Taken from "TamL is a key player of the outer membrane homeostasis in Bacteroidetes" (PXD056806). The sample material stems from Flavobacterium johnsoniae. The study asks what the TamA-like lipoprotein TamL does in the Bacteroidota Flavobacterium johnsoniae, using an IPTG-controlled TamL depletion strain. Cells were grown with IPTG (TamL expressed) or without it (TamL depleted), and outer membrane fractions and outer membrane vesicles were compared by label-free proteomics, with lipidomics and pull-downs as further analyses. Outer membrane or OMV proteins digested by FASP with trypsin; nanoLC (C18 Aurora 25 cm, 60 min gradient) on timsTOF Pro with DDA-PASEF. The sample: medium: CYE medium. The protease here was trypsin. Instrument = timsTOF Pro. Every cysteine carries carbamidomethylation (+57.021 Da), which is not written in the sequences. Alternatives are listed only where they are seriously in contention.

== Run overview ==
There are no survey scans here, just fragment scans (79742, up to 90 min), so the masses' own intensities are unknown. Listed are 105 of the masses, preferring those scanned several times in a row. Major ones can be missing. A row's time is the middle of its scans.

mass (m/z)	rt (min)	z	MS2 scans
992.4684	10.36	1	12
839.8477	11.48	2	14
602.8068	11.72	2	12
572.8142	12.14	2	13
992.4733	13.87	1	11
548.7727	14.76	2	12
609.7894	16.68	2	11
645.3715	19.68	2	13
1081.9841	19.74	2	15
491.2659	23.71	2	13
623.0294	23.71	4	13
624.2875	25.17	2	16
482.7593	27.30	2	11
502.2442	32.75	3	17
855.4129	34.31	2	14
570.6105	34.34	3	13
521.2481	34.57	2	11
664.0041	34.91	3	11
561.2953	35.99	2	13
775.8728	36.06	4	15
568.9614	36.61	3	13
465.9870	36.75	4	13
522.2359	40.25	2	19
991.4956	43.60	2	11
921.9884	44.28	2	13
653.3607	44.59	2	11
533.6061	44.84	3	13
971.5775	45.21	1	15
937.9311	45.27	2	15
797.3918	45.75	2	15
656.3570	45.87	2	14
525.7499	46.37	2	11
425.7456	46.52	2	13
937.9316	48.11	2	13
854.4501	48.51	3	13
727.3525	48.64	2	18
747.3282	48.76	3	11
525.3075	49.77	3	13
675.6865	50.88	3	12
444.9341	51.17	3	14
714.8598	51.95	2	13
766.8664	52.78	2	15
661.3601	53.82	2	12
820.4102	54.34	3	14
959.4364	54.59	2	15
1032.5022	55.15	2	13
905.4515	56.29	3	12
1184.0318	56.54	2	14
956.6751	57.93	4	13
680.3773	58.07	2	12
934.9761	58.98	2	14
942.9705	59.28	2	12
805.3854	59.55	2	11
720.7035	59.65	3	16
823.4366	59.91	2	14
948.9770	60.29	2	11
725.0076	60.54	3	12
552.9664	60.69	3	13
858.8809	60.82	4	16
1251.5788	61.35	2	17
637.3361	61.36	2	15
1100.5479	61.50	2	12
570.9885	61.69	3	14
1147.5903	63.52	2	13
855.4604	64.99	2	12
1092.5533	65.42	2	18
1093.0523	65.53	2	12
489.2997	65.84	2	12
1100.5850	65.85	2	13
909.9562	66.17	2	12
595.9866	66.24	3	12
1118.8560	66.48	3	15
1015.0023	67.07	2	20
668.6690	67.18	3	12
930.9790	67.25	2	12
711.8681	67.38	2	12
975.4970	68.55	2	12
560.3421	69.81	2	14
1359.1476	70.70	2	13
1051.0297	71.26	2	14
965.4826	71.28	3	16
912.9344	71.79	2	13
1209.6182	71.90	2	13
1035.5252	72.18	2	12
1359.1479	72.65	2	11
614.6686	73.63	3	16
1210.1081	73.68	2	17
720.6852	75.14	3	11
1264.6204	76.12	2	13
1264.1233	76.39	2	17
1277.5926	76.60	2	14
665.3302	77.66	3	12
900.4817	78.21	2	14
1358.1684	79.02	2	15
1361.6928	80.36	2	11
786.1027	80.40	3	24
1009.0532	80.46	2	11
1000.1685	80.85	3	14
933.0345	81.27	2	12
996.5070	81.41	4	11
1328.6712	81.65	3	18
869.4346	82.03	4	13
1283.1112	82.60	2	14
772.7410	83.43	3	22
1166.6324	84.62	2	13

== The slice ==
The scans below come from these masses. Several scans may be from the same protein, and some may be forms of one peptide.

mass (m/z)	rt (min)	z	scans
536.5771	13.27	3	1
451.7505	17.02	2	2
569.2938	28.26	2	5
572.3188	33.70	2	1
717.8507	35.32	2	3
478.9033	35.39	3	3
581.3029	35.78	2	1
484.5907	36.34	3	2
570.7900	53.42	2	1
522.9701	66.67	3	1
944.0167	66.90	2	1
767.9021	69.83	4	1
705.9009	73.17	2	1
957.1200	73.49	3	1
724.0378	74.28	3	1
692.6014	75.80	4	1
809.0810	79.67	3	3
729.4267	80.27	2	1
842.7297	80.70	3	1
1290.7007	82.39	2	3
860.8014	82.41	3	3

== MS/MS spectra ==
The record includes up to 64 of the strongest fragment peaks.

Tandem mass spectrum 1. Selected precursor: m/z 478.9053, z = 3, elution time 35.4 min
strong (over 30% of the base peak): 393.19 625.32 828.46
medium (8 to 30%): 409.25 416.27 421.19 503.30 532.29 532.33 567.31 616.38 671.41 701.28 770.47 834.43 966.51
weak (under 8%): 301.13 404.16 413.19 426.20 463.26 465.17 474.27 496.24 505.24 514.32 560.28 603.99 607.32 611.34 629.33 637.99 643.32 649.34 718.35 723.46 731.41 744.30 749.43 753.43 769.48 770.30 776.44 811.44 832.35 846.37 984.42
Sequences that fit:
  GEDAPHPDLSQIR - high
Source protein: GMP synthase [glutamine-hydrolyzing] (guaA, A5FHB4)
Ions assigned:
m/z 416.27: y3
m/z 503.30: y4
m/z 616.38: y5
m/z 731.41: y6
m/z 828.46: y7
m/z 567.31: y10 2+
m/z 811.44: y7-NH3
m/z 421.19: int. DAPH

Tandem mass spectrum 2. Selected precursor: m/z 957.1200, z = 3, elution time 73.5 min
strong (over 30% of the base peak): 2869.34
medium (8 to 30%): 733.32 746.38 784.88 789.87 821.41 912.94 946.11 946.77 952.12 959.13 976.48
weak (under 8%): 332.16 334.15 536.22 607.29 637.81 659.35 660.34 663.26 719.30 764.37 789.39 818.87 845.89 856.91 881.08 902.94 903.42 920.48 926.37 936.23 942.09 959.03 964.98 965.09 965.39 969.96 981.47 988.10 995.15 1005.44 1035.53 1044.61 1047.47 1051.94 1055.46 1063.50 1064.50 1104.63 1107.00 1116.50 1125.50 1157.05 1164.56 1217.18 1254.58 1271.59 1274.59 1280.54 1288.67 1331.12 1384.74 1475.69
Sequences that fit:
  NPHPNFLVGGMACSINLDDASGLNAER - low
Source protein: Nickel-dependent hydrogenase, large subunit (Fjoh_3907, A5FD05), if the peptide is right
Ions assigned:
m/z 659.35: y6
m/z 746.38: y7
m/z 1047.47: y10
m/z 1274.59: y12
m/z 637.81: y12 2+
m/z 976.48: b9
m/z 1164.56: b11
m/z 733.32: b14-NH3 2+
m/z 789.39: b15-H2O 2+
m/z 789.87: b15-NH3 2+
m/z 902.94: b17-H2O 2+
m/z 903.42: b17-NH3 2+
m/z 1125.50: b22-H2O 2+
m/z 2869.34: parent

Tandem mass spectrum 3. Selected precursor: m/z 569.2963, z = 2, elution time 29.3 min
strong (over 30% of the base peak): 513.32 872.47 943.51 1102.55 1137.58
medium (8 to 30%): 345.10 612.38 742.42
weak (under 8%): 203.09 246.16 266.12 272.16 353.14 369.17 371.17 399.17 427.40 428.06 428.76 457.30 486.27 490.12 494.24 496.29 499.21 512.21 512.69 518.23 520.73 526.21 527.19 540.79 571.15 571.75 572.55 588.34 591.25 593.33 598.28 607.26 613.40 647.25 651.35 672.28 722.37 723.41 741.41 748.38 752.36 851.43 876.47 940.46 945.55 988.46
Sequences that fit:
  GHAMEVGPLAR - high
Source protein: Nickel-dependent hydrogenase, large subunit (Fjoh_3907, A5FD05)
Ions assigned:
m/z 246.16: y2
m/z 513.32: y5
m/z 612.38: y6
m/z 872.47: y8
m/z 943.51: y9
m/z 540.79: y10 2+
m/z 266.12: b3
m/z 526.21: b5
m/z 496.29: y5-NH3
m/z 723.41: y7-H2O
m/z 607.26: b6-H2O
m/z 1137.58: parent

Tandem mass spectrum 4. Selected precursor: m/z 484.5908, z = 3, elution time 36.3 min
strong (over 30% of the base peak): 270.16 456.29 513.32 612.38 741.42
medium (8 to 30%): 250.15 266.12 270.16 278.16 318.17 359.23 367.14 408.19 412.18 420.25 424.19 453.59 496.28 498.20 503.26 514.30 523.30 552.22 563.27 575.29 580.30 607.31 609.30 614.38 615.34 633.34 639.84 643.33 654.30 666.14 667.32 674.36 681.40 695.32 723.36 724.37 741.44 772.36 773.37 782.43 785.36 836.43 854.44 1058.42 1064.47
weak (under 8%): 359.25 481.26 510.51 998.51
Relative to scan 3, the neutral mass is about 314.17 Da heavier. Recurring here: that scan's y5 and y6. Moved by the same mass: that scan's b3 to 580.30 (b5 here).
Sequences that fit:
  WKGHAMEVGPLAR - high
Source protein: Nickel-dependent hydrogenase, large subunit (Fjoh_3907, A5FD05)
Ions assigned:
m/z 359.23: y3
m/z 456.29: y4
m/z 513.32: y5
m/z 612.38: y6
m/z 741.42: y7
m/z 633.34: y12 2+
m/z 580.30: b5
m/z 496.28: y5-NH3
m/z 563.27: b5-NH3
m/z 412.18: b7-NH3 2+

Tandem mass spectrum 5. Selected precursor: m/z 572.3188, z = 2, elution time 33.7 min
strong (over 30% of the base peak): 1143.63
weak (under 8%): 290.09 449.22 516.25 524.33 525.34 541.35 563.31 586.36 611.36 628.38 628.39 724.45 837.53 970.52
Sequences that fit:
  CELISPIRR - fairly high
Source protein: Multifunctional fusion protein (fabZ, A5FFU1)
Ions assigned:
m/z 541.35: y4
m/z 628.39: y5
m/z 290.09: b2
m/z 516.25: b4
m/z 524.33: y4-NH3
m/z 611.36: y5-NH3
m/z 724.45: y6-NH3
m/z 837.53: y7-NH3
m/z 563.31: parent-H2O 2+
m/z 1143.63: parent

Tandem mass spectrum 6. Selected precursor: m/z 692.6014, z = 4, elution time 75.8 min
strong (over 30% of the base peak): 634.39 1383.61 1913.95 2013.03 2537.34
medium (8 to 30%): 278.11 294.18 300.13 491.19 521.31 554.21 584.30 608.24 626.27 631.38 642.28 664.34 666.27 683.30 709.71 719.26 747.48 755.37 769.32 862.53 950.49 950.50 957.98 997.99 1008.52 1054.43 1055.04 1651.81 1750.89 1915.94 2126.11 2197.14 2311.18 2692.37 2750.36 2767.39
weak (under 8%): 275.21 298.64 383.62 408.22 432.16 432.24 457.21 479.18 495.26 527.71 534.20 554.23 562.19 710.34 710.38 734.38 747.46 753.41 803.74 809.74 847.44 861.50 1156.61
Sequences that fit:
  GGDLNNAIVYVDKEISESTMENLKK - medium
  GGDLNNAIVYVDKEISEATM[+15.9949]ENLKK - very low
Source protein: Multifunctional fusion protein (fabZ, A5FFU1), if the peptide is right
Ions assigned, assuming the first:
m/z 275.21: y2
m/z 631.38: y5
m/z 432.24: y7 2+
m/z 950.50: y8
m/z 1651.81: y14
m/z 1750.89: y15
m/z 584.30: y15 3+
m/z 1913.95: y16
m/z 2013.03: y17
m/z 2126.11: y18
m/z 2197.14: y19
m/z 2311.18: y20
m/z 457.21: b5
m/z 642.28: b7
m/z 755.37: b8
m/z 1055.04: y18-NH3 2+
m/z 2692.37: y24-H2O
m/z 554.21: b6-NH3
m/z 2767.39: parent
Likely also present: YNGNFSEQNYNLLLNFK, 3+, precursor 693.34. Ions: b2 278.11, y2 294.18, y3 408.22, y4 521.31, y5 634.39, y6 747.48, b9 1054.43

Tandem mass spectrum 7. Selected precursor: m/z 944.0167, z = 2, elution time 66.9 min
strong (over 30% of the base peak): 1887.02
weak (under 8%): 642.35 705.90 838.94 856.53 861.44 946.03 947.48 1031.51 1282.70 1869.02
Sequences that fit:
  EIFSKPDVDGGLIGGAALK - low
Source protein: Triosephosphate isomerase (tpiA, A5FE44), if the peptide is right
Ions assigned:
m/z 856.53: y10
m/z 1282.70: y14
m/z 705.90: y15 2+
m/z 1031.51: b9
m/z 1887.02: parent

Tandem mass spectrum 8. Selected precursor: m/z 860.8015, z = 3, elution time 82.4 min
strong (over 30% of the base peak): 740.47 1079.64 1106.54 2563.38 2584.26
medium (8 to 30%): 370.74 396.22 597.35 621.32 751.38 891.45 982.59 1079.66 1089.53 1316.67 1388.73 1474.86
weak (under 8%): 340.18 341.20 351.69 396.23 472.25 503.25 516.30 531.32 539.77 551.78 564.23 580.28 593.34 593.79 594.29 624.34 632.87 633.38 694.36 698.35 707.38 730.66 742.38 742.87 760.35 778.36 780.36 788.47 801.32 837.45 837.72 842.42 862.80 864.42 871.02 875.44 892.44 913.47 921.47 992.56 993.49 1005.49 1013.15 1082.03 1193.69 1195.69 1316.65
Sequences that fit:
  SPYESTLLNTPIANPELPLEIIR - fairly high
Source protein: Nickel-dependent hydrogenase, large subunit (Fjoh_3907, A5FD05)
Ions assigned:
m/z 740.47: y6
m/z 370.74: y6 2+
m/z 982.59: y8
m/z 1079.64: y9
m/z 1193.69: y10
m/z 597.35: y10 2+
m/z 632.87: y11 2+
m/z 1474.86: y13
m/z 564.23: b5
m/z 778.36: b7
m/z 891.45: b8
m/z 1005.49: b9
m/z 1106.54: b10
m/z 1316.67: b12
m/z 531.32: y9-H2O 2+
m/z 760.35: b7-H2O

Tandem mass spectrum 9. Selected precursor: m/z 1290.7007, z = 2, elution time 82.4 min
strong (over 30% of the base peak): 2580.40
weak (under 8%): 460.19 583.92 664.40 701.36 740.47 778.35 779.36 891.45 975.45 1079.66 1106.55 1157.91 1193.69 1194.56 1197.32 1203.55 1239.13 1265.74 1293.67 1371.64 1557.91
Same neutral mass as scan 8, in a different charge state and at about the same time. Shared peaks include scan 8's b7, b8, b10, y6, y9 and y10.
Sequences that fit:
  SPYESTLLNTPIANPELPLEIIR - fairly high
Source protein: Nickel-dependent hydrogenase, large subunit (Fjoh_3907, A5FD05)
Ions assigned:
m/z 740.47: y6
m/z 1079.66: y9
m/z 1193.69: y10
m/z 778.35: b7
m/z 891.45: b8
m/z 1106.55: b10
m/z 1557.91: y14-H2O
m/z 2580.40: parent

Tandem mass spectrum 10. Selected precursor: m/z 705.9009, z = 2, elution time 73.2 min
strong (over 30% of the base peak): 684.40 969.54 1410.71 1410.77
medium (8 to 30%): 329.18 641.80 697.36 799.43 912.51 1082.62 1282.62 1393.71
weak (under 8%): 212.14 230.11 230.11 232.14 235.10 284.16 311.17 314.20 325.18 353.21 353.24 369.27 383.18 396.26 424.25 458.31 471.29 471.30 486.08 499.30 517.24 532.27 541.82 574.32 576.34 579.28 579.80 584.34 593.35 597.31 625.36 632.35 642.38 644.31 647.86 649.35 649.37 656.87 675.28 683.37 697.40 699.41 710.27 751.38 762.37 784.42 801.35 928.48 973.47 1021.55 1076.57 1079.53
Sequences that fit:
  VGATLGIDPELLGR - high
Source protein: GMP synthase [glutamine-hydrolyzing] (guaA, A5FHB4)
Ions assigned:
m/z 232.14: y2
m/z 458.31: y4
m/z 684.40: y6
m/z 799.43: y7
m/z 912.51: y8
m/z 969.54: y9
m/z 1082.62: y10
m/z 541.82: y10 2+
m/z 329.18: b4
m/z 647.86: y13-NH3 2+
m/z 311.17: b4-H2O
m/z 424.25: b5-H2O
m/z 230.11: int. GAT

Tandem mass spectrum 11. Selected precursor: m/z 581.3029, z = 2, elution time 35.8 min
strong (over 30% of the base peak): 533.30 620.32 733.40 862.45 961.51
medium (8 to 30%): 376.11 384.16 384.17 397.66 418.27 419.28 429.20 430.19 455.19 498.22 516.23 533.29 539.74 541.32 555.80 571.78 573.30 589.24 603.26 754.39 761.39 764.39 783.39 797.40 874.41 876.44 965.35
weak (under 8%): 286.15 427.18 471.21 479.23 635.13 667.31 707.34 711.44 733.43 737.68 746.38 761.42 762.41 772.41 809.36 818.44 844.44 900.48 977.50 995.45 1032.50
Sequences that fit:
  AEVEISDGTIK - high
Source protein: Nickel-dependent hydrogenase, large subunit (Fjoh_3907, A5FD05)
Ions assigned:
m/z 418.27: y4
m/z 533.29: y5
m/z 620.32: y6
m/z 733.40: y7
m/z 862.45: y8
m/z 961.51: y9
m/z 429.20: b4
m/z 844.44: y8-H2O

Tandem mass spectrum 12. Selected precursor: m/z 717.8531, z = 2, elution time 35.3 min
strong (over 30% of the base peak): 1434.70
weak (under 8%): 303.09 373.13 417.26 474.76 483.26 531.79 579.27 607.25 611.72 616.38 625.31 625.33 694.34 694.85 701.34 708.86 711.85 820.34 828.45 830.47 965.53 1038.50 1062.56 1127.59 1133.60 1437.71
Sequences that fit:
  GEDAPHPDLSQIR - fairly high
Source protein: GMP synthase [glutamine-hydrolyzing] (guaA, A5FHB4)
Ions assigned:
m/z 616.38: y5
m/z 828.45: y7
m/z 483.26: y8 2+
m/z 1062.56: y9
m/z 531.79: y9 2+
m/z 1133.60: y10
m/z 373.13: b4
m/z 1434.70: parent

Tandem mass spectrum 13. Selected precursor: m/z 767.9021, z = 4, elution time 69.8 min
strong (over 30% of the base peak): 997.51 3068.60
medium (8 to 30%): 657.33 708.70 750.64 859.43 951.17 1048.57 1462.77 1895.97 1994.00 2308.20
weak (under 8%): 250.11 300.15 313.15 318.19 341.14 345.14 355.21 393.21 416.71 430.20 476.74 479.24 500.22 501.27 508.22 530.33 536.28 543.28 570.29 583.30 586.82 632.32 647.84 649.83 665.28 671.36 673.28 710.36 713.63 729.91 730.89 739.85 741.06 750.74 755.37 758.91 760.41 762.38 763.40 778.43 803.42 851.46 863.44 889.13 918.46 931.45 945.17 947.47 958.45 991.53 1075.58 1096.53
Sequences that fit:
  AFGKDEISVKPNGVLDNLTLHYPNEAAR - fairly high
Source protein: Multifunctional fusion protein (fabZ, A5FFU1)
Ions assigned:
m/z 657.33: y6
m/z 479.24: y8 2+
m/z 863.44: y15 2+
m/z 1994.00: y18
m/z 997.51: y18 2+
m/z 741.06: y20 3+
m/z 2308.20: y21
m/z 889.13: y24 3+
m/z 947.47: b9
m/z 1075.58: b10
m/z 586.82: b11 2+
m/z 778.43: b15 2+
m/z 991.53: b19-NH3 2+
m/z 763.40: parent-H2O 4+

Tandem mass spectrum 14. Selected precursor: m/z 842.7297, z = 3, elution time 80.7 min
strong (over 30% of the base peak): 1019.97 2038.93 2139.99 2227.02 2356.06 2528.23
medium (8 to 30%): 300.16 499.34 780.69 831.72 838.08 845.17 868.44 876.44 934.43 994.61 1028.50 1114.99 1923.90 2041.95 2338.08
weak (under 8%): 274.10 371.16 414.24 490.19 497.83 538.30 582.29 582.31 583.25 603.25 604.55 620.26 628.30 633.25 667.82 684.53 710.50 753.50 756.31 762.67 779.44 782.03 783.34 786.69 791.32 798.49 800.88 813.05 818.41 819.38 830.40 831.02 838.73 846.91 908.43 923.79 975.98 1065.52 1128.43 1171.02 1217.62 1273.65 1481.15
Sequences that fit:
  AVESTDGMTADWVHLPYDFLMK - fairly high
Source protein: GMP synthase [glutamine-hydrolyzing] (guaA, A5FHB4)
Ions assigned:
m/z 538.30: y4
m/z 582.29: y9 2+
m/z 868.44: y14 2+
m/z 1923.90: y16
m/z 2038.93: y17
m/z 1019.97: y17 2+
m/z 2139.99: y18
m/z 2227.02: y19
m/z 2356.06: y20
m/z 300.16: b3
m/z 603.25: b6
m/z 791.32: b8
m/z 2338.08: y20-H2O
m/z 274.10: int. TDG

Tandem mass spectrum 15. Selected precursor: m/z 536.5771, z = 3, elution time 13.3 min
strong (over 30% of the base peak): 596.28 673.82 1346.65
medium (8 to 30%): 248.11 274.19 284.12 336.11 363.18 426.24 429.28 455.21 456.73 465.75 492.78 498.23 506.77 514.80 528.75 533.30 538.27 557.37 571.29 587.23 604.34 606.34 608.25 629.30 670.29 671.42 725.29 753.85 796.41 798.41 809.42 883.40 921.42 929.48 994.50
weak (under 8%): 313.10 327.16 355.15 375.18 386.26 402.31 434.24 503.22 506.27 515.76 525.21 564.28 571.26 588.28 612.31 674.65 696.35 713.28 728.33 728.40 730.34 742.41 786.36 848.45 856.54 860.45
Sequences that fit:
  TCGVCTSTHATASVR - high
Source protein: Nickel-dependent hydrogenase, large subunit (Fjoh_3907, A5FD05)
Ions assigned:
m/z 274.19: y2
m/z 533.30: y5
m/z 604.34: y6
m/z 929.48: y9
m/z 515.76: y10 2+
m/z 1346.65: y13
m/z 673.82: y13 2+
m/z 753.85: y14 2+
m/z 456.73: y9-NH3 2+
m/z 506.77: y10-H2O 2+

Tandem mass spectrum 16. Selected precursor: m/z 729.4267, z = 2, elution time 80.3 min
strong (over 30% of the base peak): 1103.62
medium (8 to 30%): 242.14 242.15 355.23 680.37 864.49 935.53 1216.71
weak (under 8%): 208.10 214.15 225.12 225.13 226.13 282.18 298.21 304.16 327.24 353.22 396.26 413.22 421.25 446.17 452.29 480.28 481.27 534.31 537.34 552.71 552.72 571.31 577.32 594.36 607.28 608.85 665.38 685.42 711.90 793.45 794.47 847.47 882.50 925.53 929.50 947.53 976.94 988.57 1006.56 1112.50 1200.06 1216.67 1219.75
Sequences that fit:
  LQIPAAALFSTLGR - high
Source protein: Nickel-dependent hydrogenase, large subunit (Fjoh_3907, A5FD05)
Ions assigned:
m/z 680.37: y6
m/z 793.45: y7
m/z 864.49: y8
m/z 935.53: y9
m/z 1006.56: y10
m/z 1103.62: y11
m/z 1216.71: y12
m/z 608.85: y12 2+
m/z 242.15: b2
m/z 355.23: b3
m/z 452.29: b4
m/z 594.36: b6
m/z 925.53: b9
m/z 847.47: y8-NH3
m/z 988.57: y10-H2O
m/z 225.12: b2-NH3
m/z 214.15: a2
m/z 327.24: a3
m/z 282.18: int. IPA
m/z 353.22: int. IPAA

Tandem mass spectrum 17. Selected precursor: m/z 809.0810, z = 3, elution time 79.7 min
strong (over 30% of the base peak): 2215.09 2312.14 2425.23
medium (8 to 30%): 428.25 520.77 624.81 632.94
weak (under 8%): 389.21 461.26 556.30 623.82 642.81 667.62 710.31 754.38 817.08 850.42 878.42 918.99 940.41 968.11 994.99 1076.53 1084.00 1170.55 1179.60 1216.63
Sequences that fit:
  LPPEANLMATAHYLEALEWQK - fairly high
Source protein: Nickel-dependent hydrogenase, large subunit (Fjoh_3907, A5FD05)
Ions assigned:
m/z 461.26: y3
m/z 1179.60: y9
m/z 994.99: y17 2+
m/z 2215.09: y19
m/z 2312.14: y20
m/z 623.82: b12 2+
m/z 2425.23: parent

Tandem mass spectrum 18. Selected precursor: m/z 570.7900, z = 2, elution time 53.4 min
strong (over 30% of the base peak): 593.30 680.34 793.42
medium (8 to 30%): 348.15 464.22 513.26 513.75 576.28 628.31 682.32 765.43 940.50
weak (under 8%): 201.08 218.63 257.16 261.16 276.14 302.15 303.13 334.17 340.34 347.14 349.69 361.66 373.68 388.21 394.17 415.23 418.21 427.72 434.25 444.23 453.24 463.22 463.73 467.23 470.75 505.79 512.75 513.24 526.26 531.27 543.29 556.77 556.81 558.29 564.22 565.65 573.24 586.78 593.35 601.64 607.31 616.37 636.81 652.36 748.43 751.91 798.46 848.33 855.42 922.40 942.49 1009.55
Sequences that fit:
  EAFLSSTMVR - fairly high
Source protein: Nickel-dependent hydrogenase, large subunit (Fjoh_3907, A5FD05)
Ions assigned:
m/z 593.30: y5
m/z 680.34: y6
m/z 793.42: y7
m/z 940.50: y8
m/z 470.75: y8 2+
m/z 201.08: b2
m/z 348.15: b3
m/z 257.16: y2-NH3
m/z 576.28: y5-NH3
m/z 388.21: y7-H2O 2+
m/z 261.16: int. FL

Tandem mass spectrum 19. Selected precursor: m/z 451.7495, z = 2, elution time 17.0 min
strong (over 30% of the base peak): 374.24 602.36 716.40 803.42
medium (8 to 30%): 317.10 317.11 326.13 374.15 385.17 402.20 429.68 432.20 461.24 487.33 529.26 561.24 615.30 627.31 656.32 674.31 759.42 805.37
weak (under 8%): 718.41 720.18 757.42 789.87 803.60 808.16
Sequences that fit:
  VSNDIINK - high
Source protein: GMP synthase [glutamine-hydrolyzing] (guaA, A5FHB4)
Ions assigned:
m/z 374.24: y3
m/z 487.33: y4
m/z 602.36: y5
m/z 716.40: y6
m/z 803.42: y7
m/z 529.26: b5
m/z 317.11: int. SND

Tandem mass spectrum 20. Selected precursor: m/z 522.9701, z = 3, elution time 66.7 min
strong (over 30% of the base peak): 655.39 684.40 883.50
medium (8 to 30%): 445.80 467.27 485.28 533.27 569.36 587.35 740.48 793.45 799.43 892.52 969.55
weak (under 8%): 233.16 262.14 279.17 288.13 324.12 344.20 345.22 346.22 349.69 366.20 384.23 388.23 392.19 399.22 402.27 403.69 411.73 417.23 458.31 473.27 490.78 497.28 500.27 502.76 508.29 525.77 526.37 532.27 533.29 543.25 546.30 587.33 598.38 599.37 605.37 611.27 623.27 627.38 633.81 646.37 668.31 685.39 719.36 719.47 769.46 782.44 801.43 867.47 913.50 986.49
Compared with scan 10, the neutral mass is about 156.10 Da heavier. Shared peaks include scan 10's y4, y6 and y7. Moved by the same mass: that scan's b4 to 485.28 (b5 here).
Sequences that fit:
  RVGATLGIDPELLGR - high
Source protein: GMP synthase [glutamine-hydrolyzing] (guaA, A5FHB4)
Ions assigned:
m/z 345.22: y3
m/z 458.31: y4
m/z 587.35: y5
m/z 684.40: y6
m/z 799.43: y7
m/z 384.23: b4
m/z 485.28: b5
m/z 655.39: b7
m/z 883.50: b9
m/z 490.78: b10 2+
m/z 467.27: b5-H2O
m/z 546.30: b11-H2O 2+
m/z 399.22: int. LGID

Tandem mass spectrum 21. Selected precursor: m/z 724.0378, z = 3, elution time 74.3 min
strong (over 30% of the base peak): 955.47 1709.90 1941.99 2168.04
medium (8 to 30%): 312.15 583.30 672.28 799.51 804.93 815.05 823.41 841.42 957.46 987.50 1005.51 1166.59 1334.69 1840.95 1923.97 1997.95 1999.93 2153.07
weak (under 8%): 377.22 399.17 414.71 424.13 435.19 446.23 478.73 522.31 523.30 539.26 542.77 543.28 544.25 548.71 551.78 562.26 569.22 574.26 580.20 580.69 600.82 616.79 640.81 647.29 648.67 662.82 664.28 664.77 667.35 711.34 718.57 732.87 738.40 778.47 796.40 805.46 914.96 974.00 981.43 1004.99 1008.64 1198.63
Sequences that fit:
  EVTMTFKPAPINN[+0.9840]GFTFVR - fairly high
Source protein: Multifunctional fusion protein (fabZ, A5FFU1)
Ions assigned:
m/z 522.31: y4
m/z 841.42: y7
m/z 955.47: y8
m/z 583.30: y10 2+
m/z 667.35: y12 2+
m/z 804.93: y14 2+
m/z 1709.90: y15
m/z 1840.95: y16
m/z 1941.99: y17
m/z 562.26: b5
m/z 1005.51: b9
m/z 551.78: b10 2+
m/z 823.41: y7-H2O
m/z 1923.97: y17-H2O
m/z 312.15: b3-H2O
m/z 544.25: b5-H2O
m/z 987.50: b9-H2O
m/z 542.77: b10-H2O 2+
m/z 1198.63: b11-NH3

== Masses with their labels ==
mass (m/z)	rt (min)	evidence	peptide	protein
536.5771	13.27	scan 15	TCGVCTSTHATASVR	Nickel-dependent hydrogenase, large subunit (A5FD05)
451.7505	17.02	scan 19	VSNDIINK	guaA
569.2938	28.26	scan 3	GHAMEVGPLAR	Nickel-dependent hydrogenase, large subunit (A5FD05)
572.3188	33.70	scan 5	CELISPIRR	fabZ
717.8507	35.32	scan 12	GEDAPHPDLSQIR	guaA
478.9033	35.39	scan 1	GEDAPHPDLSQIR	guaA
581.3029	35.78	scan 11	AEVEISDGTIK	Nickel-dependent hydrogenase, large subunit (A5FD05)
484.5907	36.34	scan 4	WKGHAMEVGPLAR	Nickel-dependent hydrogenase, large subunit (A5FD05)
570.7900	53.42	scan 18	EAFLSSTMVR	Nickel-dependent hydrogenase, large subunit (A5FD05)
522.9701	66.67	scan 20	RVGATLGIDPELLGR	guaA
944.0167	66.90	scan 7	EIFSKPDVDGGLIGGAALK (uncertain)	tpiA, if the peptide is right
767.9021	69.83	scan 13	AFGKDEISVKPNGVLDNLTLHYPNEAAR	fabZ
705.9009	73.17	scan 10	VGATLGIDPELLGR	guaA
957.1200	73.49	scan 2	NPHPNFLVGGMACSINLDDASGLNAER (uncertain)	Nickel-dependent hydrogenase, large subunit (A5FD05), if the peptide is right
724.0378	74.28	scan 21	EVTMTFKPAPINN[+0.9840]GFTFVR	fabZ
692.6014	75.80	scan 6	GGDLNNAIVYVDKEISESTMENLKK (uncertain)	fabZ, if the peptide is right
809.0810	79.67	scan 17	LPPEANLMATAHYLEALEWQK	Nickel-dependent hydrogenase, large subunit (A5FD05)
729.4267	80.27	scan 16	LQIPAAALFSTLGR	Nickel-dependent hydrogenase, large subunit (A5FD05)
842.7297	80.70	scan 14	AVESTDGMTADWVHLPYDFLMK	guaA
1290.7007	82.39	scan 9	SPYESTLLNTPIANPELPLEIIR	Nickel-dependent hydrogenase, large subunit (A5FD05)
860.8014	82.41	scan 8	SPYESTLLNTPIANPELPLEIIR	Nickel-dependent hydrogenase, large subunit (A5FD05)

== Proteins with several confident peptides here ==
- Scans 1, 10, 12, 14, 19 and 20: 5 peptides of GMP synthase [glutamine-hydrolyzing] (guaA, A5FHB4). These scans cover residues 58-70, 370-384 and 458-487 of its 509 residues.
- Scans 3, 4, 8, 9, 11, 15, 16, 17 and 18: 8 peptides of Nickel-dependent hydrogenase, large subunit (Fjoh_3907, A5FD05). These scans cover residues 19-39, 60-74, 179-199, 379-391, 414-427 and 522-544 of its 578 residues. Scan 2 may belong here too.
- Scans 5, 13 and 21: 3 peptides of Multifunctional fusion protein (fabZ, A5FFU1). These scans cover residues 26-44, 235-262 and 428-436 of its 465 residues. Scan 6 may belong here too.